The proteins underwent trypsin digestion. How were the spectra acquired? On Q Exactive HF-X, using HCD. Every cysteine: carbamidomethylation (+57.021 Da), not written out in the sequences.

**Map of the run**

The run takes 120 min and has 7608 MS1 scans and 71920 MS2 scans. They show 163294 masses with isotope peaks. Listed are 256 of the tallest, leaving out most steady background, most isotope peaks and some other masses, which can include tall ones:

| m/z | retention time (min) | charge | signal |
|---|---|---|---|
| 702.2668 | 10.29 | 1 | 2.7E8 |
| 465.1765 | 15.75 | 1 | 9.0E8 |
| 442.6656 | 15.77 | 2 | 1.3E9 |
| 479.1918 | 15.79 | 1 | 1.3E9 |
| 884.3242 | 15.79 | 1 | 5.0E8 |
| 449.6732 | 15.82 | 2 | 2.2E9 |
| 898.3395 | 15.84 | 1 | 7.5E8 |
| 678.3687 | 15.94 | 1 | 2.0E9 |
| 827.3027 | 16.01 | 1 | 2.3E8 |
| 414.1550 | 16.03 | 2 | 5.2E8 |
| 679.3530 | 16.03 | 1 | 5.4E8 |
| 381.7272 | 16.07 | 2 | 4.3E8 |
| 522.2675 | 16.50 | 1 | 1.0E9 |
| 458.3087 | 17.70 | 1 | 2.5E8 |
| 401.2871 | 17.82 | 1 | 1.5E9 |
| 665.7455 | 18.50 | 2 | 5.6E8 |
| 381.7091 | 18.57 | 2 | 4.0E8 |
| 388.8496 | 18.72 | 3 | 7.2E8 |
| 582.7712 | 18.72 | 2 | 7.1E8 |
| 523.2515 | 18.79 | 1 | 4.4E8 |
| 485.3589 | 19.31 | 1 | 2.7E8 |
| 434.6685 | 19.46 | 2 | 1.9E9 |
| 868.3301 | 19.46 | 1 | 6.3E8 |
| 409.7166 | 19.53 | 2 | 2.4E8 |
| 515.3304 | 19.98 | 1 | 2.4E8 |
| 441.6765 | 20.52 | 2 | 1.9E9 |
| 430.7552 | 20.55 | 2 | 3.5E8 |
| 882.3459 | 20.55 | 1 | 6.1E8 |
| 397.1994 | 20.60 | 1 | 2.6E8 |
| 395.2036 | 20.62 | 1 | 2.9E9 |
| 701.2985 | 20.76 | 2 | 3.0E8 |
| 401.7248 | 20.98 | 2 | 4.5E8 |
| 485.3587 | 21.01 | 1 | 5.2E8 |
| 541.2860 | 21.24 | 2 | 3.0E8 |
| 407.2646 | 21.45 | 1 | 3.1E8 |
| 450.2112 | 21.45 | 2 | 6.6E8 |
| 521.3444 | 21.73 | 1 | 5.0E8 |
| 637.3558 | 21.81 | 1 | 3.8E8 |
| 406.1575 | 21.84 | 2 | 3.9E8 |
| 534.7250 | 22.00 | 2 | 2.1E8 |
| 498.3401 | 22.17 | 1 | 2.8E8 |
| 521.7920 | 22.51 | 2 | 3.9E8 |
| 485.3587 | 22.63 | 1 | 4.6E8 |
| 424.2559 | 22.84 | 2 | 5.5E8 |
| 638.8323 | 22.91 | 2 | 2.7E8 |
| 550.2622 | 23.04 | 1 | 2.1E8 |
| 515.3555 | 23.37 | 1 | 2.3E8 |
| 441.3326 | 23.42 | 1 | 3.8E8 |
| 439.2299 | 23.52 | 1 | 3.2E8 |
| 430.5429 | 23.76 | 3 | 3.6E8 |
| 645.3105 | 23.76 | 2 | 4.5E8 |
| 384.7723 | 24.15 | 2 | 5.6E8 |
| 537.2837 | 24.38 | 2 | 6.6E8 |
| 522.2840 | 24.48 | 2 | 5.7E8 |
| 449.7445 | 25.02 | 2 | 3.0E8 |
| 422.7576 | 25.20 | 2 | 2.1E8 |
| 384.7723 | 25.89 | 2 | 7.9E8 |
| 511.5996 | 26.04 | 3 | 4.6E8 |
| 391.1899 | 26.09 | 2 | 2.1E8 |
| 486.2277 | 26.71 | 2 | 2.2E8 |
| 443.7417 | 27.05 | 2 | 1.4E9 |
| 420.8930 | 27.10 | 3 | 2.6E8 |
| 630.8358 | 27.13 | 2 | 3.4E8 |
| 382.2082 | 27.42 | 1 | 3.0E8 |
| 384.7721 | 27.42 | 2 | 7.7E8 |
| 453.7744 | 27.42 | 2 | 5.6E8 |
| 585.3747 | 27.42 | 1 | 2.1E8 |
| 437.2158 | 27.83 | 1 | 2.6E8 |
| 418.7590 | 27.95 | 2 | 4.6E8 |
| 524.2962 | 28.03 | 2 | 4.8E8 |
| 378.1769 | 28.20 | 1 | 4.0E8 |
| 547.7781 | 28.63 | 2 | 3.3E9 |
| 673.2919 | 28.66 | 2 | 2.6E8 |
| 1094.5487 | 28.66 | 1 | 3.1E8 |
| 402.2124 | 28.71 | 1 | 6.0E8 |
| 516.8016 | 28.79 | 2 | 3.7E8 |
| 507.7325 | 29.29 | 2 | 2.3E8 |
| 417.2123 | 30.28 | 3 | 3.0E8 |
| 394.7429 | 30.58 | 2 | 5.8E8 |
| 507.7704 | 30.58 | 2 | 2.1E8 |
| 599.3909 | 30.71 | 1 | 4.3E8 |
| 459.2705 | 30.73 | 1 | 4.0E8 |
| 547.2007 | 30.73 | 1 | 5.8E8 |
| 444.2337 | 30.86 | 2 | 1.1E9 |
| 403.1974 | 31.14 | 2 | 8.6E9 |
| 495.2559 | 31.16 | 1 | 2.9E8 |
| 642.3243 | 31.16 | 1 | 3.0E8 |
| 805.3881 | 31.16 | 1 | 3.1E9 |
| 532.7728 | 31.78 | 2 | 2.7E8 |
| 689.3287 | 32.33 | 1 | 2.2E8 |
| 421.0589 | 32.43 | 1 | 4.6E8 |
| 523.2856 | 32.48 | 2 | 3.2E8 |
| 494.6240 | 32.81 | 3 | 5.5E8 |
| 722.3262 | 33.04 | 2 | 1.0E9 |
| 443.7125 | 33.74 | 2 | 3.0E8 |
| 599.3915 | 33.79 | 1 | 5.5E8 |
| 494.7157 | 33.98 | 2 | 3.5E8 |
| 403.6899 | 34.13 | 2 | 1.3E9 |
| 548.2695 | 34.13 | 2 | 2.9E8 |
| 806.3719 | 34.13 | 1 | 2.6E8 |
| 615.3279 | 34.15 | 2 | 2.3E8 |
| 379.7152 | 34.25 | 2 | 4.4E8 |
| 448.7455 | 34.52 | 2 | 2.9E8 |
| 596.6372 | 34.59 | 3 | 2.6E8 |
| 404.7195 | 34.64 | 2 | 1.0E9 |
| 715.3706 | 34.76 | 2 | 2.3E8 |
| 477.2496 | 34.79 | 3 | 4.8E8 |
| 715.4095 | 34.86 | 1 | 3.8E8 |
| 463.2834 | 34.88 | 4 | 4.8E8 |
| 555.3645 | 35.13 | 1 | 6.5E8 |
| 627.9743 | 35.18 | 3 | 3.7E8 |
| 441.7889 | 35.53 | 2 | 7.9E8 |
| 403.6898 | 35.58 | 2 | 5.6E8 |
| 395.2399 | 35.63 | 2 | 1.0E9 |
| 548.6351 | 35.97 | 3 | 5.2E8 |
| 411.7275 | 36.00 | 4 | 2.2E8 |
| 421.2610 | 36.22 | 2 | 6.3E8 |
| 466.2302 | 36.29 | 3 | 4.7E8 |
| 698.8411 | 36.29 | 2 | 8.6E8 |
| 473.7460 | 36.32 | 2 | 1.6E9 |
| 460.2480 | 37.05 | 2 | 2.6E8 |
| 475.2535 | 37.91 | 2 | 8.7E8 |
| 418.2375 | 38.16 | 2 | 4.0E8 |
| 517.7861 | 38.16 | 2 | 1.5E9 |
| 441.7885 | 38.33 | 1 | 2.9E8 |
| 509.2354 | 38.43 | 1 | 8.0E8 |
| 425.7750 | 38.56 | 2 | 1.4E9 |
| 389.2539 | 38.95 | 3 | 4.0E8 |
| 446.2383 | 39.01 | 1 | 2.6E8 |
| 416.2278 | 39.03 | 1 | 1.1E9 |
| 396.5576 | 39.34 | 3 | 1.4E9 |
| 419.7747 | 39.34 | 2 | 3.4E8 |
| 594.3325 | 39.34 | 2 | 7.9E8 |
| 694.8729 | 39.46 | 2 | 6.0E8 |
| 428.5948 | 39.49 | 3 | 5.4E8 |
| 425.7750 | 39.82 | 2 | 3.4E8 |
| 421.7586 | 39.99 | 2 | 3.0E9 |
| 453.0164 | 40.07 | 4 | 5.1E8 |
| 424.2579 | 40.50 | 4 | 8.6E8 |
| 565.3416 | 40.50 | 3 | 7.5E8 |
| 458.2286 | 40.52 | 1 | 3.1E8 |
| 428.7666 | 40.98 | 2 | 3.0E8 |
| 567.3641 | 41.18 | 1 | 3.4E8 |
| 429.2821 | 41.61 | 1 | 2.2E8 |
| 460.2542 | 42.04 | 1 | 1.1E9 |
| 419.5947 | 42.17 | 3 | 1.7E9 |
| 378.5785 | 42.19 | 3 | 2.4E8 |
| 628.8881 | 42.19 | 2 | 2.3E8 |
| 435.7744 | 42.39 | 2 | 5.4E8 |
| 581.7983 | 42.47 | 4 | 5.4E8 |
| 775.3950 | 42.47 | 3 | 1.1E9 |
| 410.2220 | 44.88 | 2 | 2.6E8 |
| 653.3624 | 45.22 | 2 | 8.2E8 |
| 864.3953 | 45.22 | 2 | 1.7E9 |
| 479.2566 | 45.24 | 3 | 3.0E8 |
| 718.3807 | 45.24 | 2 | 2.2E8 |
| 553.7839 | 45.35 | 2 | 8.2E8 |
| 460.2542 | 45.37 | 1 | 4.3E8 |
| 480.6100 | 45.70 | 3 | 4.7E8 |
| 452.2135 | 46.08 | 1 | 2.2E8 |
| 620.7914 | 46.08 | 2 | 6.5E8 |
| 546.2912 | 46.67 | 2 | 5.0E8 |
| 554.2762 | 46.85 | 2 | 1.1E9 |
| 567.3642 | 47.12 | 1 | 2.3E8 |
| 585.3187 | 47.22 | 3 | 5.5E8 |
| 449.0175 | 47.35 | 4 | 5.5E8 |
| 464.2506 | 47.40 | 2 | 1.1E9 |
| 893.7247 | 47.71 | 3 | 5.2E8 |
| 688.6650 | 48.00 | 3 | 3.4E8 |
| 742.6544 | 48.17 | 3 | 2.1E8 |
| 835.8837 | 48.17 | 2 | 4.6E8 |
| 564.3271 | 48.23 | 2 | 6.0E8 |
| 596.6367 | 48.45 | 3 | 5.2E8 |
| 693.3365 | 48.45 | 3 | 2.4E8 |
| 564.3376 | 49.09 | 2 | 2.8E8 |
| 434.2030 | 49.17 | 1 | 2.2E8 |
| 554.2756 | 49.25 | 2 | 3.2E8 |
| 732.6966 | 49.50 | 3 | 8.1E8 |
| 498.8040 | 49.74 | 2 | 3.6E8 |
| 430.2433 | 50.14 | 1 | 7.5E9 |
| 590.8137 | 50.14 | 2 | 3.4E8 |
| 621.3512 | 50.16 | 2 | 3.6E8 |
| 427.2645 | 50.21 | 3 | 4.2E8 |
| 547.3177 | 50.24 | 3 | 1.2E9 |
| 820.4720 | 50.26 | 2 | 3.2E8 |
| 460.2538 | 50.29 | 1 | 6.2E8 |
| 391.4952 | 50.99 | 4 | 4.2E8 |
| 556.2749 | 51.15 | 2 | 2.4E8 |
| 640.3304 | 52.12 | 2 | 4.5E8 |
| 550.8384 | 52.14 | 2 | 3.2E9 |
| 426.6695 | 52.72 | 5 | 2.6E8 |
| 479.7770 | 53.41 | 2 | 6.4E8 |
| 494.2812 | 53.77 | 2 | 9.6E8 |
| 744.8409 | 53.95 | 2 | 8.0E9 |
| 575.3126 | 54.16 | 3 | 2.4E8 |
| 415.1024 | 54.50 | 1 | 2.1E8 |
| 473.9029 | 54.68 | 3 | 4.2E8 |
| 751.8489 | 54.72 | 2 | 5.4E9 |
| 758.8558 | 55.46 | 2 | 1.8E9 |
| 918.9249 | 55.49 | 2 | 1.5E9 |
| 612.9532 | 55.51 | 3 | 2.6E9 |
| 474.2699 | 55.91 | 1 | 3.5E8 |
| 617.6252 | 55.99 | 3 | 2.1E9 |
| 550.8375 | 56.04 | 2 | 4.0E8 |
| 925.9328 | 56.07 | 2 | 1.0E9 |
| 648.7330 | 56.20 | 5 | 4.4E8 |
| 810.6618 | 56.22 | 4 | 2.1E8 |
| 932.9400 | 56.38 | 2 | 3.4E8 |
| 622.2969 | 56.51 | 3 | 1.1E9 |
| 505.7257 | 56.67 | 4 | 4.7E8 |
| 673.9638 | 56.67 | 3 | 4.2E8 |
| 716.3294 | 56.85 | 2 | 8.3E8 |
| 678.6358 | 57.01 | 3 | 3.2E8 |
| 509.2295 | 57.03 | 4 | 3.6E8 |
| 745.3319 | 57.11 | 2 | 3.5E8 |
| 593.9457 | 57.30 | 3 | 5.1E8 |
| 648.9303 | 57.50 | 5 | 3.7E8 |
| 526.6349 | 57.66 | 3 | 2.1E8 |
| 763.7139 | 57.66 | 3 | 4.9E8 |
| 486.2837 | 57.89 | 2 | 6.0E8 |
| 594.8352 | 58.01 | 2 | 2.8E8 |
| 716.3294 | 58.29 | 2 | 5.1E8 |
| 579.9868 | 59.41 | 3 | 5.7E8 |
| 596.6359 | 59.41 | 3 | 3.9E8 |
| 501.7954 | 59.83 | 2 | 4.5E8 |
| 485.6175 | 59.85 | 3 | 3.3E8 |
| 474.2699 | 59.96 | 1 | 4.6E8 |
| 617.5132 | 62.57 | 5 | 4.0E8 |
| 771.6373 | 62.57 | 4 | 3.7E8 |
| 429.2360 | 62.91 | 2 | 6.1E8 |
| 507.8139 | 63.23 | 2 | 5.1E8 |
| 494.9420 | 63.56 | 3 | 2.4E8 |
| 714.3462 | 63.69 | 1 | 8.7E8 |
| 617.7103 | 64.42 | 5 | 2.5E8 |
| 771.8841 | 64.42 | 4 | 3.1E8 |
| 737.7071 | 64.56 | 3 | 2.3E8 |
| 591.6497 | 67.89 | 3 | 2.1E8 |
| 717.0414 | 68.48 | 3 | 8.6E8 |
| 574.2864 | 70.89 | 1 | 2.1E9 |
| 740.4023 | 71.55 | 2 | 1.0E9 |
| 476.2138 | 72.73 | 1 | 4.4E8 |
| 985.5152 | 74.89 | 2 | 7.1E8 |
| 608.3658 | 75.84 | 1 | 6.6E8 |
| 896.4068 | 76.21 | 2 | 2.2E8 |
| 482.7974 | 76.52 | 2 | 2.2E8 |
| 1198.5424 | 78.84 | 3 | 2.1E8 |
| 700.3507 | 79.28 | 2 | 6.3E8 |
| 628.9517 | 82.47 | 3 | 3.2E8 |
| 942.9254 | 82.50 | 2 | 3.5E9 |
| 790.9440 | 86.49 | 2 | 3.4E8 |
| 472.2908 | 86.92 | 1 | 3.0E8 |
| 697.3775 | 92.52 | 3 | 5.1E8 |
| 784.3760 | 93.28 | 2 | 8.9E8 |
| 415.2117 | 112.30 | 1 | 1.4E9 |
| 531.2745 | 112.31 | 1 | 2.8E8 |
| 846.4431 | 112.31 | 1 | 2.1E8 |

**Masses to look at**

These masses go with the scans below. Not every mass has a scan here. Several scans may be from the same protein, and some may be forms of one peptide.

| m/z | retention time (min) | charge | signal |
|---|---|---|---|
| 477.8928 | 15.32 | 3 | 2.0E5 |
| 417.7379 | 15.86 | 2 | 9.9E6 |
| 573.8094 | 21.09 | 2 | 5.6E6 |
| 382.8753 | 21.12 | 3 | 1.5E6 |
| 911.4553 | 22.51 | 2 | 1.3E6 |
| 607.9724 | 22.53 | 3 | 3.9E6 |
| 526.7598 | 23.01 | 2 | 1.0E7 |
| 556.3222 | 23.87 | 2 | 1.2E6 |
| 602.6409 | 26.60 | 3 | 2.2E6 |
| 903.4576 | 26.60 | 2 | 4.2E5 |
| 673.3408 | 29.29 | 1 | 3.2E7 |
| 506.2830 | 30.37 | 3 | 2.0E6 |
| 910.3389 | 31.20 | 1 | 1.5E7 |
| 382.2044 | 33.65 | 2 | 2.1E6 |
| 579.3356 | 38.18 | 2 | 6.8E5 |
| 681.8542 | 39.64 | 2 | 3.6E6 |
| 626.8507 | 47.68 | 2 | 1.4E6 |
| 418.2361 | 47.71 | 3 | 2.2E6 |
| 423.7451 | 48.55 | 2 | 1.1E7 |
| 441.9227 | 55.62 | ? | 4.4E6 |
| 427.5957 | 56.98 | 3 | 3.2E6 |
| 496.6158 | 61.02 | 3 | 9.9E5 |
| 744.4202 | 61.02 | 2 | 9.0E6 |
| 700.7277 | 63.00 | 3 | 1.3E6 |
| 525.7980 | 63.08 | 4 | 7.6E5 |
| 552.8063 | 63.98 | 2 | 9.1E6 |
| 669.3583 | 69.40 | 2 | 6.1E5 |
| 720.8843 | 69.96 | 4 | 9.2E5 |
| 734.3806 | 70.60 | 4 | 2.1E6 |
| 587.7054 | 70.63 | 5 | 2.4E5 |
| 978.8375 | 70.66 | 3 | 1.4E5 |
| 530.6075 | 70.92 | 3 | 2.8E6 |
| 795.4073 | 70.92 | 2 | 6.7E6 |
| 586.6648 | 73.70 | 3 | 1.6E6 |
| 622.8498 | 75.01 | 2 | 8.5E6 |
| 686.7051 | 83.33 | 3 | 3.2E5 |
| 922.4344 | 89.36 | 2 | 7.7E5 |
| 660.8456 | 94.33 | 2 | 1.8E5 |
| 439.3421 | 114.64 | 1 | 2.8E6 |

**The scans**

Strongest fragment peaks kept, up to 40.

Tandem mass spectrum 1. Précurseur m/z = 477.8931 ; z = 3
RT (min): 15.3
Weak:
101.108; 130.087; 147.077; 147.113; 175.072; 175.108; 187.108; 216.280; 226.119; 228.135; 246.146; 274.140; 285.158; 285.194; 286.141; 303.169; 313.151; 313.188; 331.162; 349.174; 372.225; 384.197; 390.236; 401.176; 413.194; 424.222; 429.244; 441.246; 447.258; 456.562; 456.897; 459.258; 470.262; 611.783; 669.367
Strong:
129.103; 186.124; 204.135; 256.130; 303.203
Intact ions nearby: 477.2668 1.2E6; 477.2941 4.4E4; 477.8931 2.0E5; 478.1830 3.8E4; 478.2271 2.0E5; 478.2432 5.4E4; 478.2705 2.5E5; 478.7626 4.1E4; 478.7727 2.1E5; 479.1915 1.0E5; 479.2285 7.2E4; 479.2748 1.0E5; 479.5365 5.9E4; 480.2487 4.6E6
Ions assigned: 147.113 y1 +K, 401.176 b3 +RED, 384.197 b6^2+ +THK, 129.103 y1-H2O, 130.087 y1-NH3, 456.562 precursor-CH4SO^3+, 101.108 immonium K, 456.897 precursor-CH4SO^3+ M+1
Possible identities:
- REDTHKM[+15.9949]ADANK, probability 50%

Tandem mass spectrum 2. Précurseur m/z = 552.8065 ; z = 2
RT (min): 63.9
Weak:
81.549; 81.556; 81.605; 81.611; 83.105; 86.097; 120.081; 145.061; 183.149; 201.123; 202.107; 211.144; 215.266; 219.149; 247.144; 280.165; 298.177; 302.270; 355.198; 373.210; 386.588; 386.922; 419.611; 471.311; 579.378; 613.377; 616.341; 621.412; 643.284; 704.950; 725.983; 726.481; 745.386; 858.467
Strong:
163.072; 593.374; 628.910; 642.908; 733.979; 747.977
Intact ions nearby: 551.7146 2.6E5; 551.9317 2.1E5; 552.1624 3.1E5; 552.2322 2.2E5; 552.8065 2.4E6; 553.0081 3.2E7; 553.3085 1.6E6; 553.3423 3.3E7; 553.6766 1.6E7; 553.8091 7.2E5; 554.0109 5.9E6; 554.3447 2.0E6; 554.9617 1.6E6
Ions assigned: 616.341 y5, 745.386 y6 +E, 858.467 y7 +I, 247.144 b2 +FV, 219.149 a2, 86.097 immonium L/I, 120.081 immonium F
Possible identities:
- FVIEQALER, probability 35%

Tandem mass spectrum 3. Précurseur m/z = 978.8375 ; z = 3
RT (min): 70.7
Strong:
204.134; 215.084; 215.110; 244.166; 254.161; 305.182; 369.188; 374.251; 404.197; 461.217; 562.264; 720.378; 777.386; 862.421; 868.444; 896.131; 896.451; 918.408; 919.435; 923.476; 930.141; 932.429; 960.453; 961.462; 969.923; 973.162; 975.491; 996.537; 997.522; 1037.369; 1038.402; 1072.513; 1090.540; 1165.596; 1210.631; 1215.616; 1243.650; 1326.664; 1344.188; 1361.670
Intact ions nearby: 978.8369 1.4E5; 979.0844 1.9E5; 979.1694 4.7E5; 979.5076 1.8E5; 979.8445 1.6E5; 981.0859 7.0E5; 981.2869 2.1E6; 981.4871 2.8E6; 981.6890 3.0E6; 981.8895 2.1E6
Ions assigned: 204.134 y2 +GK, 305.182 y3 +T, 868.444 y8, 996.537 y9 +K, 1165.596 y20^2+, 1243.650 y22^2+ +GV, 896.131 y24^3+ +AE, 862.421 b8, 1090.540 b10 +ID, 961.462 b17-NH3^2+, 973.162 precursor-NH3^3+
Possible identities:
- FTAEGVKEIDYKDLDTLKGYITETGK, probability 90%

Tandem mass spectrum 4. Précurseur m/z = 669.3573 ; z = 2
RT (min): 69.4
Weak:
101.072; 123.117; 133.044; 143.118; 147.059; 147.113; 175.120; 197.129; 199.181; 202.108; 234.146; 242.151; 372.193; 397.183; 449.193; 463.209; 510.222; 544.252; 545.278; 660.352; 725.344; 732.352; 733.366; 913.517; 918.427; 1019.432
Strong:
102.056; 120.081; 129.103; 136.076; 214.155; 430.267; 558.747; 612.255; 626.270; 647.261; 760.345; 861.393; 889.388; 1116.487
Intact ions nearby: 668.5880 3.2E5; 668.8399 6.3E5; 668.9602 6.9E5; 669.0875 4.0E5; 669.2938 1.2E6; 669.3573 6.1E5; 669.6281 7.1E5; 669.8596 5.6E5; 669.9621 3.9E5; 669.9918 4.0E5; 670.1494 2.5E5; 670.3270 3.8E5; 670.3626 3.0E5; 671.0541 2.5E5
Ions assigned: 147.113 y1 +K, 234.146 y2 +S, 430.267 y4 +PV, 242.151 b2 +QL, 129.103 y1-H2O, 372.193 b3-NH3, 101.072 a1, 214.155 a2, 660.352 precursor-H2O^2+, 120.081 immonium F, 136.076 immonium Y
Possible identities:
- QLFADYGLPVSK, probability 90%

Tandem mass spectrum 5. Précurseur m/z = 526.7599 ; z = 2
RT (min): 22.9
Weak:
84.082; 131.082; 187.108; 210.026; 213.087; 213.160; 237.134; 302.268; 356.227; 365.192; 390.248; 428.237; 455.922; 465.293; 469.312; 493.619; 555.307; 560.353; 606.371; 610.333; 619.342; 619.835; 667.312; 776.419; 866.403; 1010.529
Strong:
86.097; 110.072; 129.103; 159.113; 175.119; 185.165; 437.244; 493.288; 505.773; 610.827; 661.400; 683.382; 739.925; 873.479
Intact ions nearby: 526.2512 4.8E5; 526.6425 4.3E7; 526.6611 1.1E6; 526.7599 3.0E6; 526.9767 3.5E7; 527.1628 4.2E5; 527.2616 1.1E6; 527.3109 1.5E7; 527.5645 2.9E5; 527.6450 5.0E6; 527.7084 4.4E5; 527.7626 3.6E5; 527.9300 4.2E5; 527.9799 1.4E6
Ions assigned: 175.119 y1 +R, 667.312 y6, 866.403 y8 +AQ, 187.108 b2 +SV, 159.113 a2
Possible identities:
- SVAQNYGTGR, probability 25%
Apparently also in the isolation window: VLKQVHPDTGISKR/3 at m/z 526.64, with 213.160 b2, 390.248 y3, 469.312 b4, 560.353 y5, 661.400 y6, 873.479 y8

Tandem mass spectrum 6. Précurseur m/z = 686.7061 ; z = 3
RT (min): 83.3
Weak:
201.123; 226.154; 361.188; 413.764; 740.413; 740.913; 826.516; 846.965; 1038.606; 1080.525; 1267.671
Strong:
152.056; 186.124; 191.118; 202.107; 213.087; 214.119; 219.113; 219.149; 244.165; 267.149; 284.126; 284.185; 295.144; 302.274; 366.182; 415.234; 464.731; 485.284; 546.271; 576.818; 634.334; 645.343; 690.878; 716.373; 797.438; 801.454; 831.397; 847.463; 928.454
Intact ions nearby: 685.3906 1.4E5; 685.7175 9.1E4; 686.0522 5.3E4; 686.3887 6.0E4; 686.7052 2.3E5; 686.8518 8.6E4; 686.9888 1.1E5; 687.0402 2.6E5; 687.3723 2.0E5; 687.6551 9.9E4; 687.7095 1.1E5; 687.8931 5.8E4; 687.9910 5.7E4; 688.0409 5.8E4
Ions assigned: 244.165 y2 +PK, 826.516 y7, 413.764 y7^2+, 1038.606 y9 +PD, 576.818 y10^2+ +N, 1267.671 y11 +D, 634.334 y11^2+, 690.878 y12^2+ +L, 740.413 y13^2+ +V, 797.438 y14^2+ +N, 846.965 y15^2+ +V, 219.113 b2 +FA, 366.182 b3 +F, 226.154 y2-H2O, 191.118 a2, 361.188 internal FVN, 740.913 y13^2+ M+1, 847.463 y15^2+ M+1
Possible identities:
- FAFVNVLDNPDIRAELPK, probability 99%

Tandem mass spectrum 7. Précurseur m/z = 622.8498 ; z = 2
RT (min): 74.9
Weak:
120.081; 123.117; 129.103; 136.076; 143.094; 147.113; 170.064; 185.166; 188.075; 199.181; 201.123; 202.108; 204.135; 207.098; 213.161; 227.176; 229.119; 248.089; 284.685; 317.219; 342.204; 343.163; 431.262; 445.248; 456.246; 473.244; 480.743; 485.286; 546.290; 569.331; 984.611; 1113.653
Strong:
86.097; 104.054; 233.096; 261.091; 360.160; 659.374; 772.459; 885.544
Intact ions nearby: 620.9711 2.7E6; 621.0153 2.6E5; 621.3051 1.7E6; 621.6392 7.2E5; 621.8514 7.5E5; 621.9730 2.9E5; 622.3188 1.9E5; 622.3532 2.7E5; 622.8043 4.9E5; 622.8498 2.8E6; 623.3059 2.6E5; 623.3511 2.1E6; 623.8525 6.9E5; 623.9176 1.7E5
Ions assigned: 431.262 y3 +ELR[+14.0157], 546.290 y4 +D, 659.374 y5 +L, 772.459 y6 +I, 885.544 y7 +L, 360.160 b3 +VME, 473.244 b4 +L, 445.248 a4, 342.204 internal ILD, 86.097 immonium L/I, 104.054 immonium M
Possible identities:
- VMELILDELR[+14.0157], probability 95%

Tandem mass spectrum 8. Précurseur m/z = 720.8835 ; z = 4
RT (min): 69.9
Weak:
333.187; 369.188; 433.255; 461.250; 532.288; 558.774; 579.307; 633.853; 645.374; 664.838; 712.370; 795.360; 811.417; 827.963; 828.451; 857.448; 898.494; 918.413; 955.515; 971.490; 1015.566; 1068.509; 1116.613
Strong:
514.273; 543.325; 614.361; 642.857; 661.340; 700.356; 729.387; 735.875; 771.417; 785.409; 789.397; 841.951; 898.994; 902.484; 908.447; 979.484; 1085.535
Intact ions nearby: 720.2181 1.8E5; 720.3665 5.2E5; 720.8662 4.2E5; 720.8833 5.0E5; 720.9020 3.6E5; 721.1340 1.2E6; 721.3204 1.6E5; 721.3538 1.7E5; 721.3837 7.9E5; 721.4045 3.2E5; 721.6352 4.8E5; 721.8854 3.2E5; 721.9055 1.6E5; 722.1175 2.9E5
Ions assigned: 333.187 y3 +GTR, 543.325 y5 +PI, 614.361 y6 +A, 729.387 y7 +D, 857.448 y8 +Q, 971.490 y9 +N, 1085.535 y10 +N, 369.188 b3 +RPD, 579.307 b10^2+, 664.838 b12^2+ +GN, 700.356 b13^2+ +A, 735.875 b14^2+ +A, 785.409 b15^2+ +V, 841.951 b16^2+ +L, 898.494 b17^2+ +L, 955.515 b18^2+ +N, 1068.509 y10-NH3, 532.288 internal IRFD, 898.994 b17^2+ M+1
Possible identities:
- RPDGSLIRFDGNAAVLLNNQDAPIGTR, probability 99%
Apparently also in the isolation window: GVPATLLQFPGGQR/2 at m/z 720.90, with 514.273 y5, 661.340 y6, 789.397 y7, 902.484 y8, 1015.566 y9, 1116.613 y10

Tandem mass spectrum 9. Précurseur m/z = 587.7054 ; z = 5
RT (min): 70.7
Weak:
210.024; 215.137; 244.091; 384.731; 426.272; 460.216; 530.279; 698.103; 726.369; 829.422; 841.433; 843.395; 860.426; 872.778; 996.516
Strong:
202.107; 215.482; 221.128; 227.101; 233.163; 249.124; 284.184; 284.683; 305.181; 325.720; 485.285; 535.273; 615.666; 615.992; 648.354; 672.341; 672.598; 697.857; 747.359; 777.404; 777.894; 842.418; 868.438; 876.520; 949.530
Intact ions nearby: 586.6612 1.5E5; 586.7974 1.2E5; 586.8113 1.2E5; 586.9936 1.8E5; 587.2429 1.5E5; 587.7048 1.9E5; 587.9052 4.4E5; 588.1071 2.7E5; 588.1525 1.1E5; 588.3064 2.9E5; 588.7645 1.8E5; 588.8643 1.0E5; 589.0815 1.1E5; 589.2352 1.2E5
Ions assigned: 305.181 y3 +TGK, 535.273 y5 +TE, 648.354 y6 +I, 868.438 y8 +GY, 777.404 y14^2+, 615.666 y16^3+ +YK, 249.124 b2 +FT, 221.128 a2
Possible identities:
- FTAEGVKEIDYKDLDTLKGYITETGK, probability 90%

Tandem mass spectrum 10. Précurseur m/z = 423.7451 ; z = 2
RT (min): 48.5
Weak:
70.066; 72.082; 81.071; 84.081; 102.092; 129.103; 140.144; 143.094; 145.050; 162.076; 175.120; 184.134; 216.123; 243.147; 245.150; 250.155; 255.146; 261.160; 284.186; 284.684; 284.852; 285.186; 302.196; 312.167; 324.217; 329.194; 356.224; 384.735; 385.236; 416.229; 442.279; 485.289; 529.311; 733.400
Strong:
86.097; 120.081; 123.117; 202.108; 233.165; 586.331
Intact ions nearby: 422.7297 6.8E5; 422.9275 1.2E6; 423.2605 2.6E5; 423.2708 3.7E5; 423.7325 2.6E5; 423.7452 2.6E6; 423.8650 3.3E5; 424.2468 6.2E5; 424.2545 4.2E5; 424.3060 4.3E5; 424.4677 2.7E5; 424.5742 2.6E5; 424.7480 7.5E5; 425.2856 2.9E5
Ions assigned: 175.120 y1 +R, 329.194 y3 +GP, 442.279 y4 +I, 529.311 y5 +S, 586.331 y6 +G, 733.400 y7 +F, 261.160 b2 +LF, 255.146 y2-NH3, 312.167 y3-NH3, 243.147 b2-H2O, 233.165 a2, 70.066 immonium P, 86.097 immonium L/I, 120.081 immonium F
Possible identities:
- LFGSIGPR, probability 99%

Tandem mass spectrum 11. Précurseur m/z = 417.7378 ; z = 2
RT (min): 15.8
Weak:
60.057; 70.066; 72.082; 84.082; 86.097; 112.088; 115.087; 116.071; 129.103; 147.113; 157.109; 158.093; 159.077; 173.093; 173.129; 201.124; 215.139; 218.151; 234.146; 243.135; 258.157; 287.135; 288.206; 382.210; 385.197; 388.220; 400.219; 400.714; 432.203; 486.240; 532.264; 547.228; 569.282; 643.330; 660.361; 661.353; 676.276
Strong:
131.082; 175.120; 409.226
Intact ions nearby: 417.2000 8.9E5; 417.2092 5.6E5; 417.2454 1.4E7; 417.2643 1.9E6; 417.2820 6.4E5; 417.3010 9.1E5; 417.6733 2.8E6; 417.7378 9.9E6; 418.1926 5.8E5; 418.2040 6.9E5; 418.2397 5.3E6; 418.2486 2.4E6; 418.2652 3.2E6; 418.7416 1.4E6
Ions assigned: 175.120 y1 +R, 385.197 b4, 532.264 b5 +F, 660.361 b6 +K, 157.109 y1-H2O, 158.093 y1-NH3, 643.330 b6-NH3, 409.226 precursor-NH3^2+, 84.082 immonium K-NH3, 112.088 immonium R-NH3
Possible identities:
- GGRNFKR, probability 40%

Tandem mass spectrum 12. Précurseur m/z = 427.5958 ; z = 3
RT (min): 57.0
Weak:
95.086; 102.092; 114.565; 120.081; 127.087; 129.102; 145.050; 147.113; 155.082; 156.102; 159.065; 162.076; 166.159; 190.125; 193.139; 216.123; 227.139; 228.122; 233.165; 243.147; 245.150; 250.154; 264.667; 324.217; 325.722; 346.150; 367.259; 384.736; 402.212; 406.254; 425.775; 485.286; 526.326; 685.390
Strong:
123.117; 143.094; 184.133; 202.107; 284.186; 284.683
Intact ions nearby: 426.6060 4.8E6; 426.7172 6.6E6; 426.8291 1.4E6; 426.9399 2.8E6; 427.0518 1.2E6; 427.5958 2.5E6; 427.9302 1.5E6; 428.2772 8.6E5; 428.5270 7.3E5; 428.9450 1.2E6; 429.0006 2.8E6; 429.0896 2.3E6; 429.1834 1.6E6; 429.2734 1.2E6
Ions assigned: 147.113 y1 +K, 155.082 b2 +GP, 129.102 y1-H2O, 127.087 a2, 120.081 immonium F
Possible identities:
- GPFIDLHLLKK, probability 60%

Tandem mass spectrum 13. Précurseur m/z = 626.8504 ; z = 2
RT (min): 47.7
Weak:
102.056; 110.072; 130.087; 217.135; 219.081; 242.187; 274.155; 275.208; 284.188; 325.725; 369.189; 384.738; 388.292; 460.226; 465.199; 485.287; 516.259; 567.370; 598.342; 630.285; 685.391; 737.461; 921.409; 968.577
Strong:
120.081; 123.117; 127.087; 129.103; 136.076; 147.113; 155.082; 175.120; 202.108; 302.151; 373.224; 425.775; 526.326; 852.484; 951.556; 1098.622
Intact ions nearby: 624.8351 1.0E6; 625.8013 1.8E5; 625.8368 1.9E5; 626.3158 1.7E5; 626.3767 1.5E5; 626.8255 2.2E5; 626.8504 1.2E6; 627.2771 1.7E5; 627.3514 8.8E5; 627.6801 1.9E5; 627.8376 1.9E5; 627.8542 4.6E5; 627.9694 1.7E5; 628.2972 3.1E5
Ions assigned: 147.113 y1 +K, 275.208 y2 +K, 388.292 y3 +L, 737.461 y6 +SYV, 852.484 y7 +D, 951.556 y8 +V, 1098.622 y9 +F, 598.342 y10^2+ +P, 155.082 b2 +GP, 302.151 b3 +F, 129.103 y1-H2O, 130.087 y1-NH3, 127.087 a2, 274.155 a3, 242.187 internal LK, 465.199 internal VDSY, 120.081 immonium F, 136.076 immonium Y
Possible identities:
- GPFVDSYVLKK, probability 99%

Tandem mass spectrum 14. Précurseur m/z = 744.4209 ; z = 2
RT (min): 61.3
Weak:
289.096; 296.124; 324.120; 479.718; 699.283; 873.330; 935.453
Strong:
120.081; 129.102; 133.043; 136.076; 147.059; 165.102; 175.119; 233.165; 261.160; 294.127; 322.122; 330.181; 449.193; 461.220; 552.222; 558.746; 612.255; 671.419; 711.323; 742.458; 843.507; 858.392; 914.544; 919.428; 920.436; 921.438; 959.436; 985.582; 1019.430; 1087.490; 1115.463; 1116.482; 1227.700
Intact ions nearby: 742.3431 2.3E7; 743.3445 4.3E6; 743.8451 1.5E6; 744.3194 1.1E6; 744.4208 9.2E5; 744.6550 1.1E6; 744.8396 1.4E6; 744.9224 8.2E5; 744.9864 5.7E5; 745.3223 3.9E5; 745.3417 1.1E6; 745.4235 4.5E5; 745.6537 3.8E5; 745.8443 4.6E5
Ions assigned: 175.119 y1 +R, 671.419 y6, 742.458 y7 +A, 843.507 y8 +T, 914.544 y9 +A, 985.582 y10 +A, 261.160 b2 +LF, 233.165 a2, 120.081 immonium F
Possible identities:
- LFGGQAATAGNIIVR, probability 99%

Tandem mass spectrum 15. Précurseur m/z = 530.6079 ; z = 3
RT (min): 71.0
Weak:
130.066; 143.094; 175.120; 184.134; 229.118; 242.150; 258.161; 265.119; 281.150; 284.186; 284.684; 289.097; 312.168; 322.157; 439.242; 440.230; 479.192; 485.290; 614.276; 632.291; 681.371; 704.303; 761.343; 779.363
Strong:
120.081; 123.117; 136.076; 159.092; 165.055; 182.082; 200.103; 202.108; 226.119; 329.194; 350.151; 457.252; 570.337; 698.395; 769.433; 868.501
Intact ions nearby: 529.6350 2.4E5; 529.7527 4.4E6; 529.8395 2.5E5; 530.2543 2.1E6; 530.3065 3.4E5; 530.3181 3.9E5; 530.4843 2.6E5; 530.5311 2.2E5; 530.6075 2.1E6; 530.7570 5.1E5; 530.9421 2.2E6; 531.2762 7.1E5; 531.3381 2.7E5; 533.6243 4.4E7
Ions assigned: 175.120 y1 +R, 329.194 y3 +PG, 457.252 y4 +Q, 570.337 y5 +I, 698.395 y6 +Q, 769.433 y7 +A, 868.501 y8 +V, 312.168 y3-NH3, 439.242 y4-H2O, 440.230 y4-NH3, 681.371 y6-NH3, 226.119 b3-H2O, 704.303 b6-H2O, 200.103 internal AQ, 229.118 internal VE, 242.150 internal QI, 322.157 internal YW-CO, 350.151 internal YW, 479.192 internal EYW, 136.076 immonium Y, 159.092 immonium W
Possible identities:
- GSVEYWVAQIQPGR, probability 99%

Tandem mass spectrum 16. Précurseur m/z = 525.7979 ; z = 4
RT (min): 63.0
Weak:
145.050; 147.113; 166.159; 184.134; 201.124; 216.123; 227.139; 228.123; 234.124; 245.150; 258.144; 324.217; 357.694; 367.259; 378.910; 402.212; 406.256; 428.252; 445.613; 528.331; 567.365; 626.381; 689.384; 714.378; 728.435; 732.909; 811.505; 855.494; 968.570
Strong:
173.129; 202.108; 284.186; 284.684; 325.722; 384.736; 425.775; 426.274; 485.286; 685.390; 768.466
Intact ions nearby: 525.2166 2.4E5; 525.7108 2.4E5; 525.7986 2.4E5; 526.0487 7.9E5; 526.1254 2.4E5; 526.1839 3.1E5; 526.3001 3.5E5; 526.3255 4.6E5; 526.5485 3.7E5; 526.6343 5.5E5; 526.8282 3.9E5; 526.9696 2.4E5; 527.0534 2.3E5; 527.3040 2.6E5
Ions assigned: 147.113 y1 +K, 201.124 b2 +SI, 258.144 y2-NH3, 173.129 a2
Possible identities:
- SINFEK[+14.0157]LVDKAPEQVIQK, probability 25%
- SINFEKLVDK[+14.0157]APEQVIQK, probability 25%
- SINFEKLVDKAPEQVIQK[+14.0157], probability 5%

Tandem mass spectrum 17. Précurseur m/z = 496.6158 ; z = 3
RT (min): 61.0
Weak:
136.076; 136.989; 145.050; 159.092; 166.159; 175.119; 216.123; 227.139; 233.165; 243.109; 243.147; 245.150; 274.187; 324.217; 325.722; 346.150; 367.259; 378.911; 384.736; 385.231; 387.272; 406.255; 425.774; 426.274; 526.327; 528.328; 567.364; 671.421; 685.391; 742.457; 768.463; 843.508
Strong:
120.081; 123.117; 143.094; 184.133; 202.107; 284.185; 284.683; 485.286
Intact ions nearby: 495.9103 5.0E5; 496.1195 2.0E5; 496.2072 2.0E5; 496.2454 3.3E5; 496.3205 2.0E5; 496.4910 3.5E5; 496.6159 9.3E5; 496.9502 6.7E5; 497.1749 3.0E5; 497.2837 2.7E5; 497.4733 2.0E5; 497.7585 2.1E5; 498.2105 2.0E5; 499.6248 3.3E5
The same neutral mass as scan 14, in a different charge state and at about the same time. Recurring here: scan 14's y1, y6, y7 and y8.
Ions assigned: 175.119 y1 +R, 274.187 y2 +V, 387.272 y3 +I, 671.421 y6 +GNI, 742.457 y7 +A, 843.508 y8 +T, 243.147 b2-H2O, 233.165 a2, 120.081 immonium F
Possible identities:
- LFGGQAATAGNIIVR, probability 90%

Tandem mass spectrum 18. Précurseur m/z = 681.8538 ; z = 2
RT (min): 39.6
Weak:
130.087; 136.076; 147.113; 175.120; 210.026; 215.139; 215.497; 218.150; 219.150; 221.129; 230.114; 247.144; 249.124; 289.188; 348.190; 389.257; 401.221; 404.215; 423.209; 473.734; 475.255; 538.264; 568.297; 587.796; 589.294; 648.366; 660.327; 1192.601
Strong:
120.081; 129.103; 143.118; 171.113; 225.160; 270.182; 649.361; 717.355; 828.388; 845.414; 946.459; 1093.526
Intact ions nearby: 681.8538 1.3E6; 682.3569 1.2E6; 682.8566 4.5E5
Ions assigned: 147.113 y1 +K, 218.150 y2 +A, 289.188 y3 +A, 404.215 y4 +D, 475.255 y5 +A, 589.294 y6 +N, 660.327 y7 +A, 717.355 y8 +G, 845.414 y9 +Q, 423.209 y9^2+, 946.459 y10 +T, 473.734 y10^2+, 1093.526 y11 +F, 1192.601 y12 +V, 171.113 b2 +VA, 270.182 b3 +V, 129.103 y1-H2O, 130.087 y1-NH3, 828.388 y9-NH3, 538.264 y11-H2O^2+, 587.796 y12-H2O^2+, 143.118 a2, 219.150 internal VF-CO, 221.129 internal FT-CO, 230.114 internal TQ, 247.144 internal VF, 249.124 internal FT, 348.190 internal VFT, 120.081 immonium F
Possible identities:
- VAVFTQGANADAAK, probability 99%

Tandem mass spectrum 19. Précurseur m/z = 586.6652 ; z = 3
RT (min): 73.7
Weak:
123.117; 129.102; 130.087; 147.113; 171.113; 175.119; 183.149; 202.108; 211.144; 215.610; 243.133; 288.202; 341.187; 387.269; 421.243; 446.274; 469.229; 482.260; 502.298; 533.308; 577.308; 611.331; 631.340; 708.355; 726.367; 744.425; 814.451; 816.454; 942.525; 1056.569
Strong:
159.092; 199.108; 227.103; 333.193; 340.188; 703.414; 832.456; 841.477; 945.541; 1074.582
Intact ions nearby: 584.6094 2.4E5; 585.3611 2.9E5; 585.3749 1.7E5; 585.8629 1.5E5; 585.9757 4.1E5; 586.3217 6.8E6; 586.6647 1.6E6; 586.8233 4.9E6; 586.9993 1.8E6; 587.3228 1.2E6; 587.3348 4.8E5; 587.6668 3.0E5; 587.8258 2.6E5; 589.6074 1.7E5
Ions assigned: 175.119 y1 +R, 288.202 y2 +I, 387.269 y3 +V, 502.298 y4 +D, 631.340 y5 +E, 744.425 y6 +L, 841.477 y7 +P, 421.243 y7^2+, 942.525 y8 +T, 171.113 b2 +IG, 816.454 b8
Possible identities:
- IGDGKVFVTPLEDVIR, probability 99%

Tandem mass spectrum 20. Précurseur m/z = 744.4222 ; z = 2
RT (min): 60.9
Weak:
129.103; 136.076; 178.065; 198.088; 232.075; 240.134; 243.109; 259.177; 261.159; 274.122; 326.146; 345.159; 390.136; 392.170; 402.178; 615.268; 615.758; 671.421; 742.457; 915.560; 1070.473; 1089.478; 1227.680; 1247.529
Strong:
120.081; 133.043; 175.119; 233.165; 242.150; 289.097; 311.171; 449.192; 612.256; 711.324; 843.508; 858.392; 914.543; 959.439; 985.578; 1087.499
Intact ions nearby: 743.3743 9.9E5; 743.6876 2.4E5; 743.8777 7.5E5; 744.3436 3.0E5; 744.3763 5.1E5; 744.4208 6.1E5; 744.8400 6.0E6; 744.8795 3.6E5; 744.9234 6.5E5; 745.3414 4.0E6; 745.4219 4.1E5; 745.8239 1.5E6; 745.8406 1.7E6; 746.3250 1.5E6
Same precursor as scan 14 and at about the same time. Recurring here: scan 14's b2, y1, y6, y7, y8, y9 and y10.
Ions assigned: 175.119 y1 +R, 671.421 y6, 742.457 y7 +A, 843.508 y8 +T, 914.543 y9 +A, 985.578 y10 +A, 1227.680 y13 +GGQ, 261.159 b2 +LF, 233.165 a2, 120.081 immonium F
Possible identities:
- LFGGQAATAGNIIVR, probability 99%

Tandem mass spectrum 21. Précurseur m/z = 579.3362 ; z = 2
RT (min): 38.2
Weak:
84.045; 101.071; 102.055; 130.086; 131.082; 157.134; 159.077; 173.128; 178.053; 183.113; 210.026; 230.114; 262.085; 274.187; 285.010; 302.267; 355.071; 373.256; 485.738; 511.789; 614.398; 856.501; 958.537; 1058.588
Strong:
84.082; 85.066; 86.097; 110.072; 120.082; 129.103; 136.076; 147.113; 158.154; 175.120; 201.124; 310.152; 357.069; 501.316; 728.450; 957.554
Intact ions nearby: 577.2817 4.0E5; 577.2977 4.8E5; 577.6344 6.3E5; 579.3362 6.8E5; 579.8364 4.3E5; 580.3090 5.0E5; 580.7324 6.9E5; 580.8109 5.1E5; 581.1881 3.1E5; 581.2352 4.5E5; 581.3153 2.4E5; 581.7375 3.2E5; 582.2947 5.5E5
Ions assigned: 175.120 y1 +R, 274.187 y2 +V, 373.256 y3 +V, 501.316 y4 +Q, 614.398 y5 +L, 728.450 y6 +N, 856.501 y7 +Q, 957.554 y8 +T, 1058.588 y9 +T, 201.124 b2 +VT, 183.113 b2-H2O, 173.128 a2, 84.045 immonium Q-NH3, 86.097 immonium L/I, 101.071 immonium Q
Possible identities:
- VTTQNLQVVR, probability 99%

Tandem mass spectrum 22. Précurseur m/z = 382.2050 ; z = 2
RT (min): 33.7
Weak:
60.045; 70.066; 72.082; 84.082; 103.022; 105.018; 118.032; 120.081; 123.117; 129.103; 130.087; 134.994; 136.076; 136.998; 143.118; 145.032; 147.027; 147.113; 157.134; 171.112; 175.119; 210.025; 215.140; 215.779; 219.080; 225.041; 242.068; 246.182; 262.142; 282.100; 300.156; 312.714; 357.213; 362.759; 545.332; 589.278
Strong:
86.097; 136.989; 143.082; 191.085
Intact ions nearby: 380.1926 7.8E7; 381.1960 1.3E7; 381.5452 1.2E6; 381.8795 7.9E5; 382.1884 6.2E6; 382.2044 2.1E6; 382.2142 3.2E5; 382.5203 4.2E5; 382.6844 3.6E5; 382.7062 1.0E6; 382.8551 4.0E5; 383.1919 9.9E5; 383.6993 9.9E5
Ions assigned: 147.113 y1 +K, 246.182 y2 +V, 545.332 y5 +GIE, 219.080 b2 +SM, 129.103 y1-H2O, 130.087 y1-NH3, 357.213 y3-H2O, 60.045 a1, 191.085 a2, 300.156 internal GIE, 72.082 immonium V, 84.082 immonium K-NH3, 86.097 immonium L/I
Possible identities:
- SMGIEVK, probability 90%

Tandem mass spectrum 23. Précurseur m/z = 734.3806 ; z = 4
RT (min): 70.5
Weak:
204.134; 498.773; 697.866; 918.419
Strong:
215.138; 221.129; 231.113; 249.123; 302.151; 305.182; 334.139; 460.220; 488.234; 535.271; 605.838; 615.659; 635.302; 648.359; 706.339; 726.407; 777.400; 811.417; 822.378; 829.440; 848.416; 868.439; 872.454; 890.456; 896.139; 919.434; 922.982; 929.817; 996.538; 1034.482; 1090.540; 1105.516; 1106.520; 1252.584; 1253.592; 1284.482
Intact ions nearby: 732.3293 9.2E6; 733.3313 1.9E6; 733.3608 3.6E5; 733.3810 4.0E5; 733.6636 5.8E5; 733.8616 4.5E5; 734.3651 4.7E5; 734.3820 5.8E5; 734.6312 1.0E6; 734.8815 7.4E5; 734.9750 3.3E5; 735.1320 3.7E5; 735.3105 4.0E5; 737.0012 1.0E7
Same neutral mass as scan 3, at another charge and at about the same time. Shared peaks include that scan's b10, y2, y3, y8, y9 and y24^3+.
Ions assigned: 204.134 y2 +GK, 305.182 y3 +T, 535.271 y5 +TE, 648.359 y6 +I, 811.417 y7 +Y, 868.439 y8 +G, 996.538 y9 +K, 498.773 y9^2+, 605.838 y11^2+ +TL, 777.400 y14^2+ +DLD, 922.982 y16^2+ +YK, 615.659 y16^3+, 829.440 y22^3+, 872.454 y23^3+ +E, 896.139 y24^3+ +A, 929.817 y25^3+ +T, 249.123 b2 +FT, 1090.540 b10, 1253.592 b11 +Y, 231.113 b2-H2O, 302.151 b3-H2O, 221.129 a2
Possible identities:
- FTAEGVKEIDYKDLDTLKGYITETGK, probability 99%
Apparently also in the isolation window: TLFADAAAAFPDEK/2 at m/z 733.86, with 215.138 b2, 488.234 y4, 635.302 y5, 706.339 y6, 848.416 y8, 1034.482 y10, 1105.516 y11, 1252.584 y12

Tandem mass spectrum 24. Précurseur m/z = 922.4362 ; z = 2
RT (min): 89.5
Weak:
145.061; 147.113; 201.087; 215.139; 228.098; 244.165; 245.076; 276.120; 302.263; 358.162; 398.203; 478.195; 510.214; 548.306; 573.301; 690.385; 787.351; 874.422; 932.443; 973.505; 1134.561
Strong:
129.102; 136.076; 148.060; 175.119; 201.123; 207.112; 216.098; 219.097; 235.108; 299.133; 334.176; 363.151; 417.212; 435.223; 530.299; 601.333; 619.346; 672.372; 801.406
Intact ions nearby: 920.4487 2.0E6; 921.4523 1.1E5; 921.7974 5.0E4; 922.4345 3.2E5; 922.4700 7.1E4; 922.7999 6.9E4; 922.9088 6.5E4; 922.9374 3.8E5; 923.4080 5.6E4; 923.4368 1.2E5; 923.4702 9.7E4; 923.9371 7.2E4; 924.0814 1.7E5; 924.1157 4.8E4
Ions assigned: 148.060 y1 +E, 219.097 y2 +A, 276.120 y3 +G, 363.151 y4 +S, 510.214 y5 +F, 235.108 b2 +AY, 334.176 b3 +V, 435.223 b4 +T, 548.306 b5 +L, 619.346 b6 +A, 690.385 b7 +A, 201.087 y2-H2O, 417.212 b4-H2O, 530.299 b5-H2O, 601.333 b6-H2O, 672.372 b7-H2O, 207.112 a2, 145.061 internal SG, 201.123 internal VT, 215.139 internal TL, 216.098 internal SGA, 245.076 internal ED, 358.162 internal LED, 136.076 immonium Y
Possible identities:
- AYVTLAAGETLEDFSGAE, probability 99%

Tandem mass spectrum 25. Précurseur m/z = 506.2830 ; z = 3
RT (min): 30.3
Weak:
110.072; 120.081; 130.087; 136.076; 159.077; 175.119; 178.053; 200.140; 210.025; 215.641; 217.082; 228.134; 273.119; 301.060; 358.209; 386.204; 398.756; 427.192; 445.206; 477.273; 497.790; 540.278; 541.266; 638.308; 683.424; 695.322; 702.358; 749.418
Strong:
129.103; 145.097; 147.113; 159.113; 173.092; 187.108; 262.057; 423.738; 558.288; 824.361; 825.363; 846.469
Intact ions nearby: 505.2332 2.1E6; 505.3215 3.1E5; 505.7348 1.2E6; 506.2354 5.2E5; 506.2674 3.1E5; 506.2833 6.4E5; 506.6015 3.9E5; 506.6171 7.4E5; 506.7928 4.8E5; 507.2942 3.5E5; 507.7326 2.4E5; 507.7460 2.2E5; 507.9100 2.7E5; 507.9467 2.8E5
Ions assigned: no ion series assigned
Possible identities: no peptide assigned

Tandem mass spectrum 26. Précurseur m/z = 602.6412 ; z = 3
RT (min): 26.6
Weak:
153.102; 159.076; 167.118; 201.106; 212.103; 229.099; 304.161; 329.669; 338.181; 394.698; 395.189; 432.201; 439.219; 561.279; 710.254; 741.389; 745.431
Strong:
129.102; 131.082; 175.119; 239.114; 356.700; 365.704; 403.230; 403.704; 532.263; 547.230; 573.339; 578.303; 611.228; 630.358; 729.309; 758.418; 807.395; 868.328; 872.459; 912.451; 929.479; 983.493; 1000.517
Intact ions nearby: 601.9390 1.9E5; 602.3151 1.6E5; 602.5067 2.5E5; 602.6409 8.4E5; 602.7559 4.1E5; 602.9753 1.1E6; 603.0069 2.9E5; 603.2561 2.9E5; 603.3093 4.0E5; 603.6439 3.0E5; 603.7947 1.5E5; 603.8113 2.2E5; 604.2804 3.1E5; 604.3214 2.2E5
Ions assigned: 175.119 y1 +R, 304.161 y2 +E, 403.230 y3 +V, 573.339 y5 +GI, 630.358 y6 +G, 758.418 y7 +Q, 872.459 y8 +N, 929.479 y9 +G, 1000.517 y10 +A, 239.114 b2 +HT, 578.303 b5 +KPN, 338.181 b6^2+ +P, 403.704 b7^2+ +M, 439.219 b8^2+ +A, 741.389 y7-NH3, 912.451 y9-NH3, 983.493 y10-NH3, 561.279 b5-NH3, 329.669 b6-NH3^2+, 394.698 b7-H2O^2+, 395.189 b7-NH3^2+, 807.395 b16-H2O^2+, 201.106 internal PM-CO, 212.103 internal PN, 229.099 internal PM
Possible identities:
- HTKPNPMAGNQGGIVER, probability 99%

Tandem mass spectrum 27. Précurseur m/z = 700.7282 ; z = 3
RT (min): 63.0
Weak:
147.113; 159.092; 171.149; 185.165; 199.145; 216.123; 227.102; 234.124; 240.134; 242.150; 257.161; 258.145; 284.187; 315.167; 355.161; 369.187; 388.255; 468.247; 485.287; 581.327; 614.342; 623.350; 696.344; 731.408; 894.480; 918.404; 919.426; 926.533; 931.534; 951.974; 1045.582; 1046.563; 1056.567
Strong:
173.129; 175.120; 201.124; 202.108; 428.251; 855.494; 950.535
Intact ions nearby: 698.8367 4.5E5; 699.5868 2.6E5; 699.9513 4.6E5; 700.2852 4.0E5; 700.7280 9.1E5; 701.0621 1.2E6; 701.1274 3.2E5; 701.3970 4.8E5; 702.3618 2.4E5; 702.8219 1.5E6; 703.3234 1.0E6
Ions assigned: 147.113 y1 +K, 388.255 y3 +IQ, 855.494 y7, 428.251 y7^2+, 926.533 y8 +A, 950.535 y16^2+, 201.124 b2 +SI, 315.167 b3 +N, 931.534 b8, 1046.563 b9 +D, 623.350 b11^2+ +KA, 257.161 y2-H2O, 258.145 y2-NH3, 614.342 b11-H2O^2+, 173.129 a2, 242.150 internal IQ, 468.247 internal PE[+14.0157]QV, 581.327 internal PE[+14.0157]QVI
Possible identities:
- SINFEKLVDKAPE[+14.0157]QVIQK, probability 90%

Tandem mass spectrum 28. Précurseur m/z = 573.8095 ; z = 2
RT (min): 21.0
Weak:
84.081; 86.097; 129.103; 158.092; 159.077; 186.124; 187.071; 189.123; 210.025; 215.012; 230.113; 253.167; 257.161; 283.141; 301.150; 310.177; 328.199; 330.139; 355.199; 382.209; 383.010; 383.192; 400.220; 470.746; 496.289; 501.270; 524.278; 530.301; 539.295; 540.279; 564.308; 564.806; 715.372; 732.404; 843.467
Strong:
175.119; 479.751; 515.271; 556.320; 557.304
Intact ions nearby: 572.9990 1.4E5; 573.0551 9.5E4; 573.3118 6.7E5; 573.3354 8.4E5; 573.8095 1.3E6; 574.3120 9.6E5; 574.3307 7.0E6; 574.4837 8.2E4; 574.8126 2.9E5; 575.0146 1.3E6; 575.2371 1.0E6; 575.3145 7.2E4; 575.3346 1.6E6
Ions assigned: 189.123 y2 +AV, 557.304 b5, 715.372 b7 +TG, 843.467 b8 +K, 479.751 b9^2+ +D, 515.271 b10^2+ +A, 253.167 b2-NH3, 539.295 b5-H2O, 540.279 b5-NH3, 470.746 b9-H2O^2+, 564.806 precursor-H2O^2+, 301.150 internal GKD, 84.081 immonium K-NH3, 86.097 immonium L/I
Possible identities:
- IRTGETGKDAV, probability 99%

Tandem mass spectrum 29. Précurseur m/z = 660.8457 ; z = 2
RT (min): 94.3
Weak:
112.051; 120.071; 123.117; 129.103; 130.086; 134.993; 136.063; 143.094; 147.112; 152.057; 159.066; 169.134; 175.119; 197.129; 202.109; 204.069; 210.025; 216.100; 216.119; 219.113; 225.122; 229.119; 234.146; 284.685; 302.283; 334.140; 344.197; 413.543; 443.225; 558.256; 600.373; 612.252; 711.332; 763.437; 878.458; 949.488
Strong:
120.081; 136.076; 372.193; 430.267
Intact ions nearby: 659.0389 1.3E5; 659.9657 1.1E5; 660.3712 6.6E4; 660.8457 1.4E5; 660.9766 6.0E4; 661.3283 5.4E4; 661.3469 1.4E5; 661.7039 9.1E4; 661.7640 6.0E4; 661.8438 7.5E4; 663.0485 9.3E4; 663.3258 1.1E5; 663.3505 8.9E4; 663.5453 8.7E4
Relative to scan 4, this peptide measures about 17.02 Da lighter. Recurring here: scan 4's y1, y2 and y4. Moved by the same mass: that scan's b2 to 225.122.
Ions assigned: 147.112 y1 +K, 234.146 y2 +S, 430.267 y4 +PV, 600.373 y6 +GL, 763.437 y7 +Y, 878.458 y8 +D, 949.488 y9 +A, 225.122 b2 +[-17.0265]-QL, 372.193 b3 +F, 443.225 b4 +A, 558.256 b5 +D, 129.103 y1-H2O, 130.086 y1-NH3, 197.129 a2, 344.197 a3, 219.113 internal FA, 334.140 internal FAD, 120.081 immonium F, 136.076 immonium Y
Possible identities:
- [-17.0265]-QLFADYGLPVSK, probability 99%

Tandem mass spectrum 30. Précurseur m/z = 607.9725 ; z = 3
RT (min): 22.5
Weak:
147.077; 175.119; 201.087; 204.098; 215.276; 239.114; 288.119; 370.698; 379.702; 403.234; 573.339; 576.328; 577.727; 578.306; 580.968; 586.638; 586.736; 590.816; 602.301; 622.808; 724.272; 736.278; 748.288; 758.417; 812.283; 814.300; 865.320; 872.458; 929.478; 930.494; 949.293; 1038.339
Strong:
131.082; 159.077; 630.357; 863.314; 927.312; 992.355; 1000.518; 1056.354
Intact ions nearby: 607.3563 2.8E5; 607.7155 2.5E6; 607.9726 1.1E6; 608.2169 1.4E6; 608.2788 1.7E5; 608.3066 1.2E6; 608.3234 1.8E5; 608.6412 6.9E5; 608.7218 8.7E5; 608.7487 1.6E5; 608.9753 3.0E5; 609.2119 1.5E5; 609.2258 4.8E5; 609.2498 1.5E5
Relative to scan 26, this peptide measures about 15.99 Da heavier. Shared peaks include that scan's y1, y3, y5, y6, y7, y8, y9 and y10.
Ions assigned: 175.119 y1 +R, 403.234 y3 +VE, 573.339 y5 +GI, 630.357 y6 +G, 758.417 y7 +Q, 872.458 y8 +N, 929.478 y9 +G, 1000.518 y10 +A, 622.808 y12^2+ +PM[+15.9949], 239.114 b2 +HT, 578.306 b5 +KPN, 586.638 precursor-CH4SO^3+, 602.301 precursor-NH3^3+
Possible identities:
- HTKPNPM[+15.9949]AGNQGGIVER, probability 99%

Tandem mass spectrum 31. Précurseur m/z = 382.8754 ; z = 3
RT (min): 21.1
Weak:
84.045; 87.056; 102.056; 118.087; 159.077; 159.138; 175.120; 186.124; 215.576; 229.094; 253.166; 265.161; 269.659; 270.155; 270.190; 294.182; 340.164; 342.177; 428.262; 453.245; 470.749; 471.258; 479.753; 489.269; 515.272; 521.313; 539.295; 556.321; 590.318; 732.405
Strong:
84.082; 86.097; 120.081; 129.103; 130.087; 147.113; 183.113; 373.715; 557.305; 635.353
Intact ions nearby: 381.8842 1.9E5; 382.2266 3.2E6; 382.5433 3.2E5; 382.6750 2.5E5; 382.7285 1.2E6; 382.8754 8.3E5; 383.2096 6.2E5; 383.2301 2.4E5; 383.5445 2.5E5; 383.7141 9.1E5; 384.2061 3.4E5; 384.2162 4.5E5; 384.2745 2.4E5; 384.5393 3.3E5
The same neutral mass as scan 28, in a different charge state and at about the same time. Shared peaks include scan 28's b5, b9^2+ and b10^2+.
Ions assigned: 118.087 y1 +V, 489.269 y5, 590.318 y6 +T, 270.190 b2 +IR, 186.124 b3^2+ +T, 428.262 b4 +G, 557.305 b5 +E, 479.753 b9^2+, 515.272 b10^2+ +A, 471.258 y5-H2O, 253.166 b2-NH3, 539.295 b5-H2O, 270.155 b5-H2O^2+, 470.749 b9-H2O^2+, 84.045 immonium E-H2O, 84.082 immonium K-NH3, 86.097 immonium L/I, 102.056 immonium E
Possible identities:
- IRTGETGKDAV, probability 99%

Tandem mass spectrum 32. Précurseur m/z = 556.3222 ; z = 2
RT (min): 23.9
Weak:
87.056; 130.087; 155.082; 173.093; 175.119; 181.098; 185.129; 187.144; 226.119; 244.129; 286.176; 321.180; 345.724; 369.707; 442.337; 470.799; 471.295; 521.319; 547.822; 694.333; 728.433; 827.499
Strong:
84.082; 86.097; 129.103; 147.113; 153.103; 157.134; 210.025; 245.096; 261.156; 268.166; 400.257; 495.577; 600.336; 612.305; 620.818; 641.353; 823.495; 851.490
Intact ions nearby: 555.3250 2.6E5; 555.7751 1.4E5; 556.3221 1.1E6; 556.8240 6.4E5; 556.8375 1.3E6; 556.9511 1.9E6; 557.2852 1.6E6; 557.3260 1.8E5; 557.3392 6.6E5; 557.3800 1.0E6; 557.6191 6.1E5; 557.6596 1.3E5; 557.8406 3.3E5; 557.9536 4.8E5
Ions assigned: 147.113 y1 +K, 261.156 y2 +N, 471.295 y4 +PI, 641.353 b5, 321.180 b5^2+, 369.707 b6^2+ +P, 851.490 b7 +I, 129.103 y1-H2O, 130.087 y1-NH3, 244.129 y2-NH3, 823.495 a7, 84.082 immonium K-NH3, 86.097 immonium L/I, 87.056 immonium N
Possible identities:
- RHLAYPINK, probability 70%

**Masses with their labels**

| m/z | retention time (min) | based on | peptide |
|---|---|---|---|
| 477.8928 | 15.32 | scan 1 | REDTHKM[+15.9949]ADANK (uncertain) |
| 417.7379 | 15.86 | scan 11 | GGRNFKR (only a guess) |
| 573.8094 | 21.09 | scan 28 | IRTGETGKDAV |
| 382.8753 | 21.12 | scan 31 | IRTGETGKDAV |
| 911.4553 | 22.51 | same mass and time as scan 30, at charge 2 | HTKPNPM[+15.9949]AGNQGGIVER |
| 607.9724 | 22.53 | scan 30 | HTKPNPM[+15.9949]AGNQGGIVER |
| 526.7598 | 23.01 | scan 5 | SVAQNYGTGR (only a guess) |
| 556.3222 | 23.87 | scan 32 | RHLAYPINK (uncertain) |
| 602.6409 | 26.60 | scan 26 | HTKPNPMAGNQGGIVER |
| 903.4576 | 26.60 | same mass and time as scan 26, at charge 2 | HTKPNPMAGNQGGIVER |
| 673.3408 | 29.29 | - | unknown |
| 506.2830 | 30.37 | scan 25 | unknown |
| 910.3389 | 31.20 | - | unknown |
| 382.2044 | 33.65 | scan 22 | SMGIEVK |
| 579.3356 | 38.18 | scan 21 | VTTQNLQVVR |
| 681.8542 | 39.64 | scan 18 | VAVFTQGANADAAK |
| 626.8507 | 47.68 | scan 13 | GPFVDSYVLKK |
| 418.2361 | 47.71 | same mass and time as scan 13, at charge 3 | GPFVDSYVLKK |
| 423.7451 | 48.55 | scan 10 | LFGSIGPR |
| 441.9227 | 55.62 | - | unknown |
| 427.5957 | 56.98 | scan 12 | GPFIDLHLLKK (uncertain) |
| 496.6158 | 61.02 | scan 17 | LFGGQAATAGNIIVR |
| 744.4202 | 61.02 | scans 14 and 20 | LFGGQAATAGNIIVR |
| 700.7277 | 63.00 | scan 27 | SINFEKLVDKAPE[+14.0157]QVIQK |
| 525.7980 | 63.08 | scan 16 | SINFEK[+14.0157]LVDKAPEQVIQK (only a guess) |
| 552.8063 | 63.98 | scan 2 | FVIEQALER (only a guess) |
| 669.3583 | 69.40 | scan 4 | QLFADYGLPVSK |
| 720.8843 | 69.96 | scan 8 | RPDGSLIRFDGNAAVLLNNQDAPIGTR |
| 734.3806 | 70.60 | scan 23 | FTAEGVKEIDYKDLDTLKGYITETGK |
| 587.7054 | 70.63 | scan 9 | FTAEGVKEIDYKDLDTLKGYITETGK |
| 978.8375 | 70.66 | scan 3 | FTAEGVKEIDYKDLDTLKGYITETGK |
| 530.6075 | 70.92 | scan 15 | GSVEYWVAQIQPGR |
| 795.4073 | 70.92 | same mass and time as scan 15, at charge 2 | GSVEYWVAQIQPGR |
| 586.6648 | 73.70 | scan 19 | IGDGKVFVTPLEDVIR |
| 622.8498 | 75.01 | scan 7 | VMELILDELR[+14.0157] |
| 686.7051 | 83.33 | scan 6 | FAFVNVLDNPDIRAELPK |
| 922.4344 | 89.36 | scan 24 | AYVTLAAGETLEDFSGAE |
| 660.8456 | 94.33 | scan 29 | [-17.0265]-QLFADYGLPVSK |
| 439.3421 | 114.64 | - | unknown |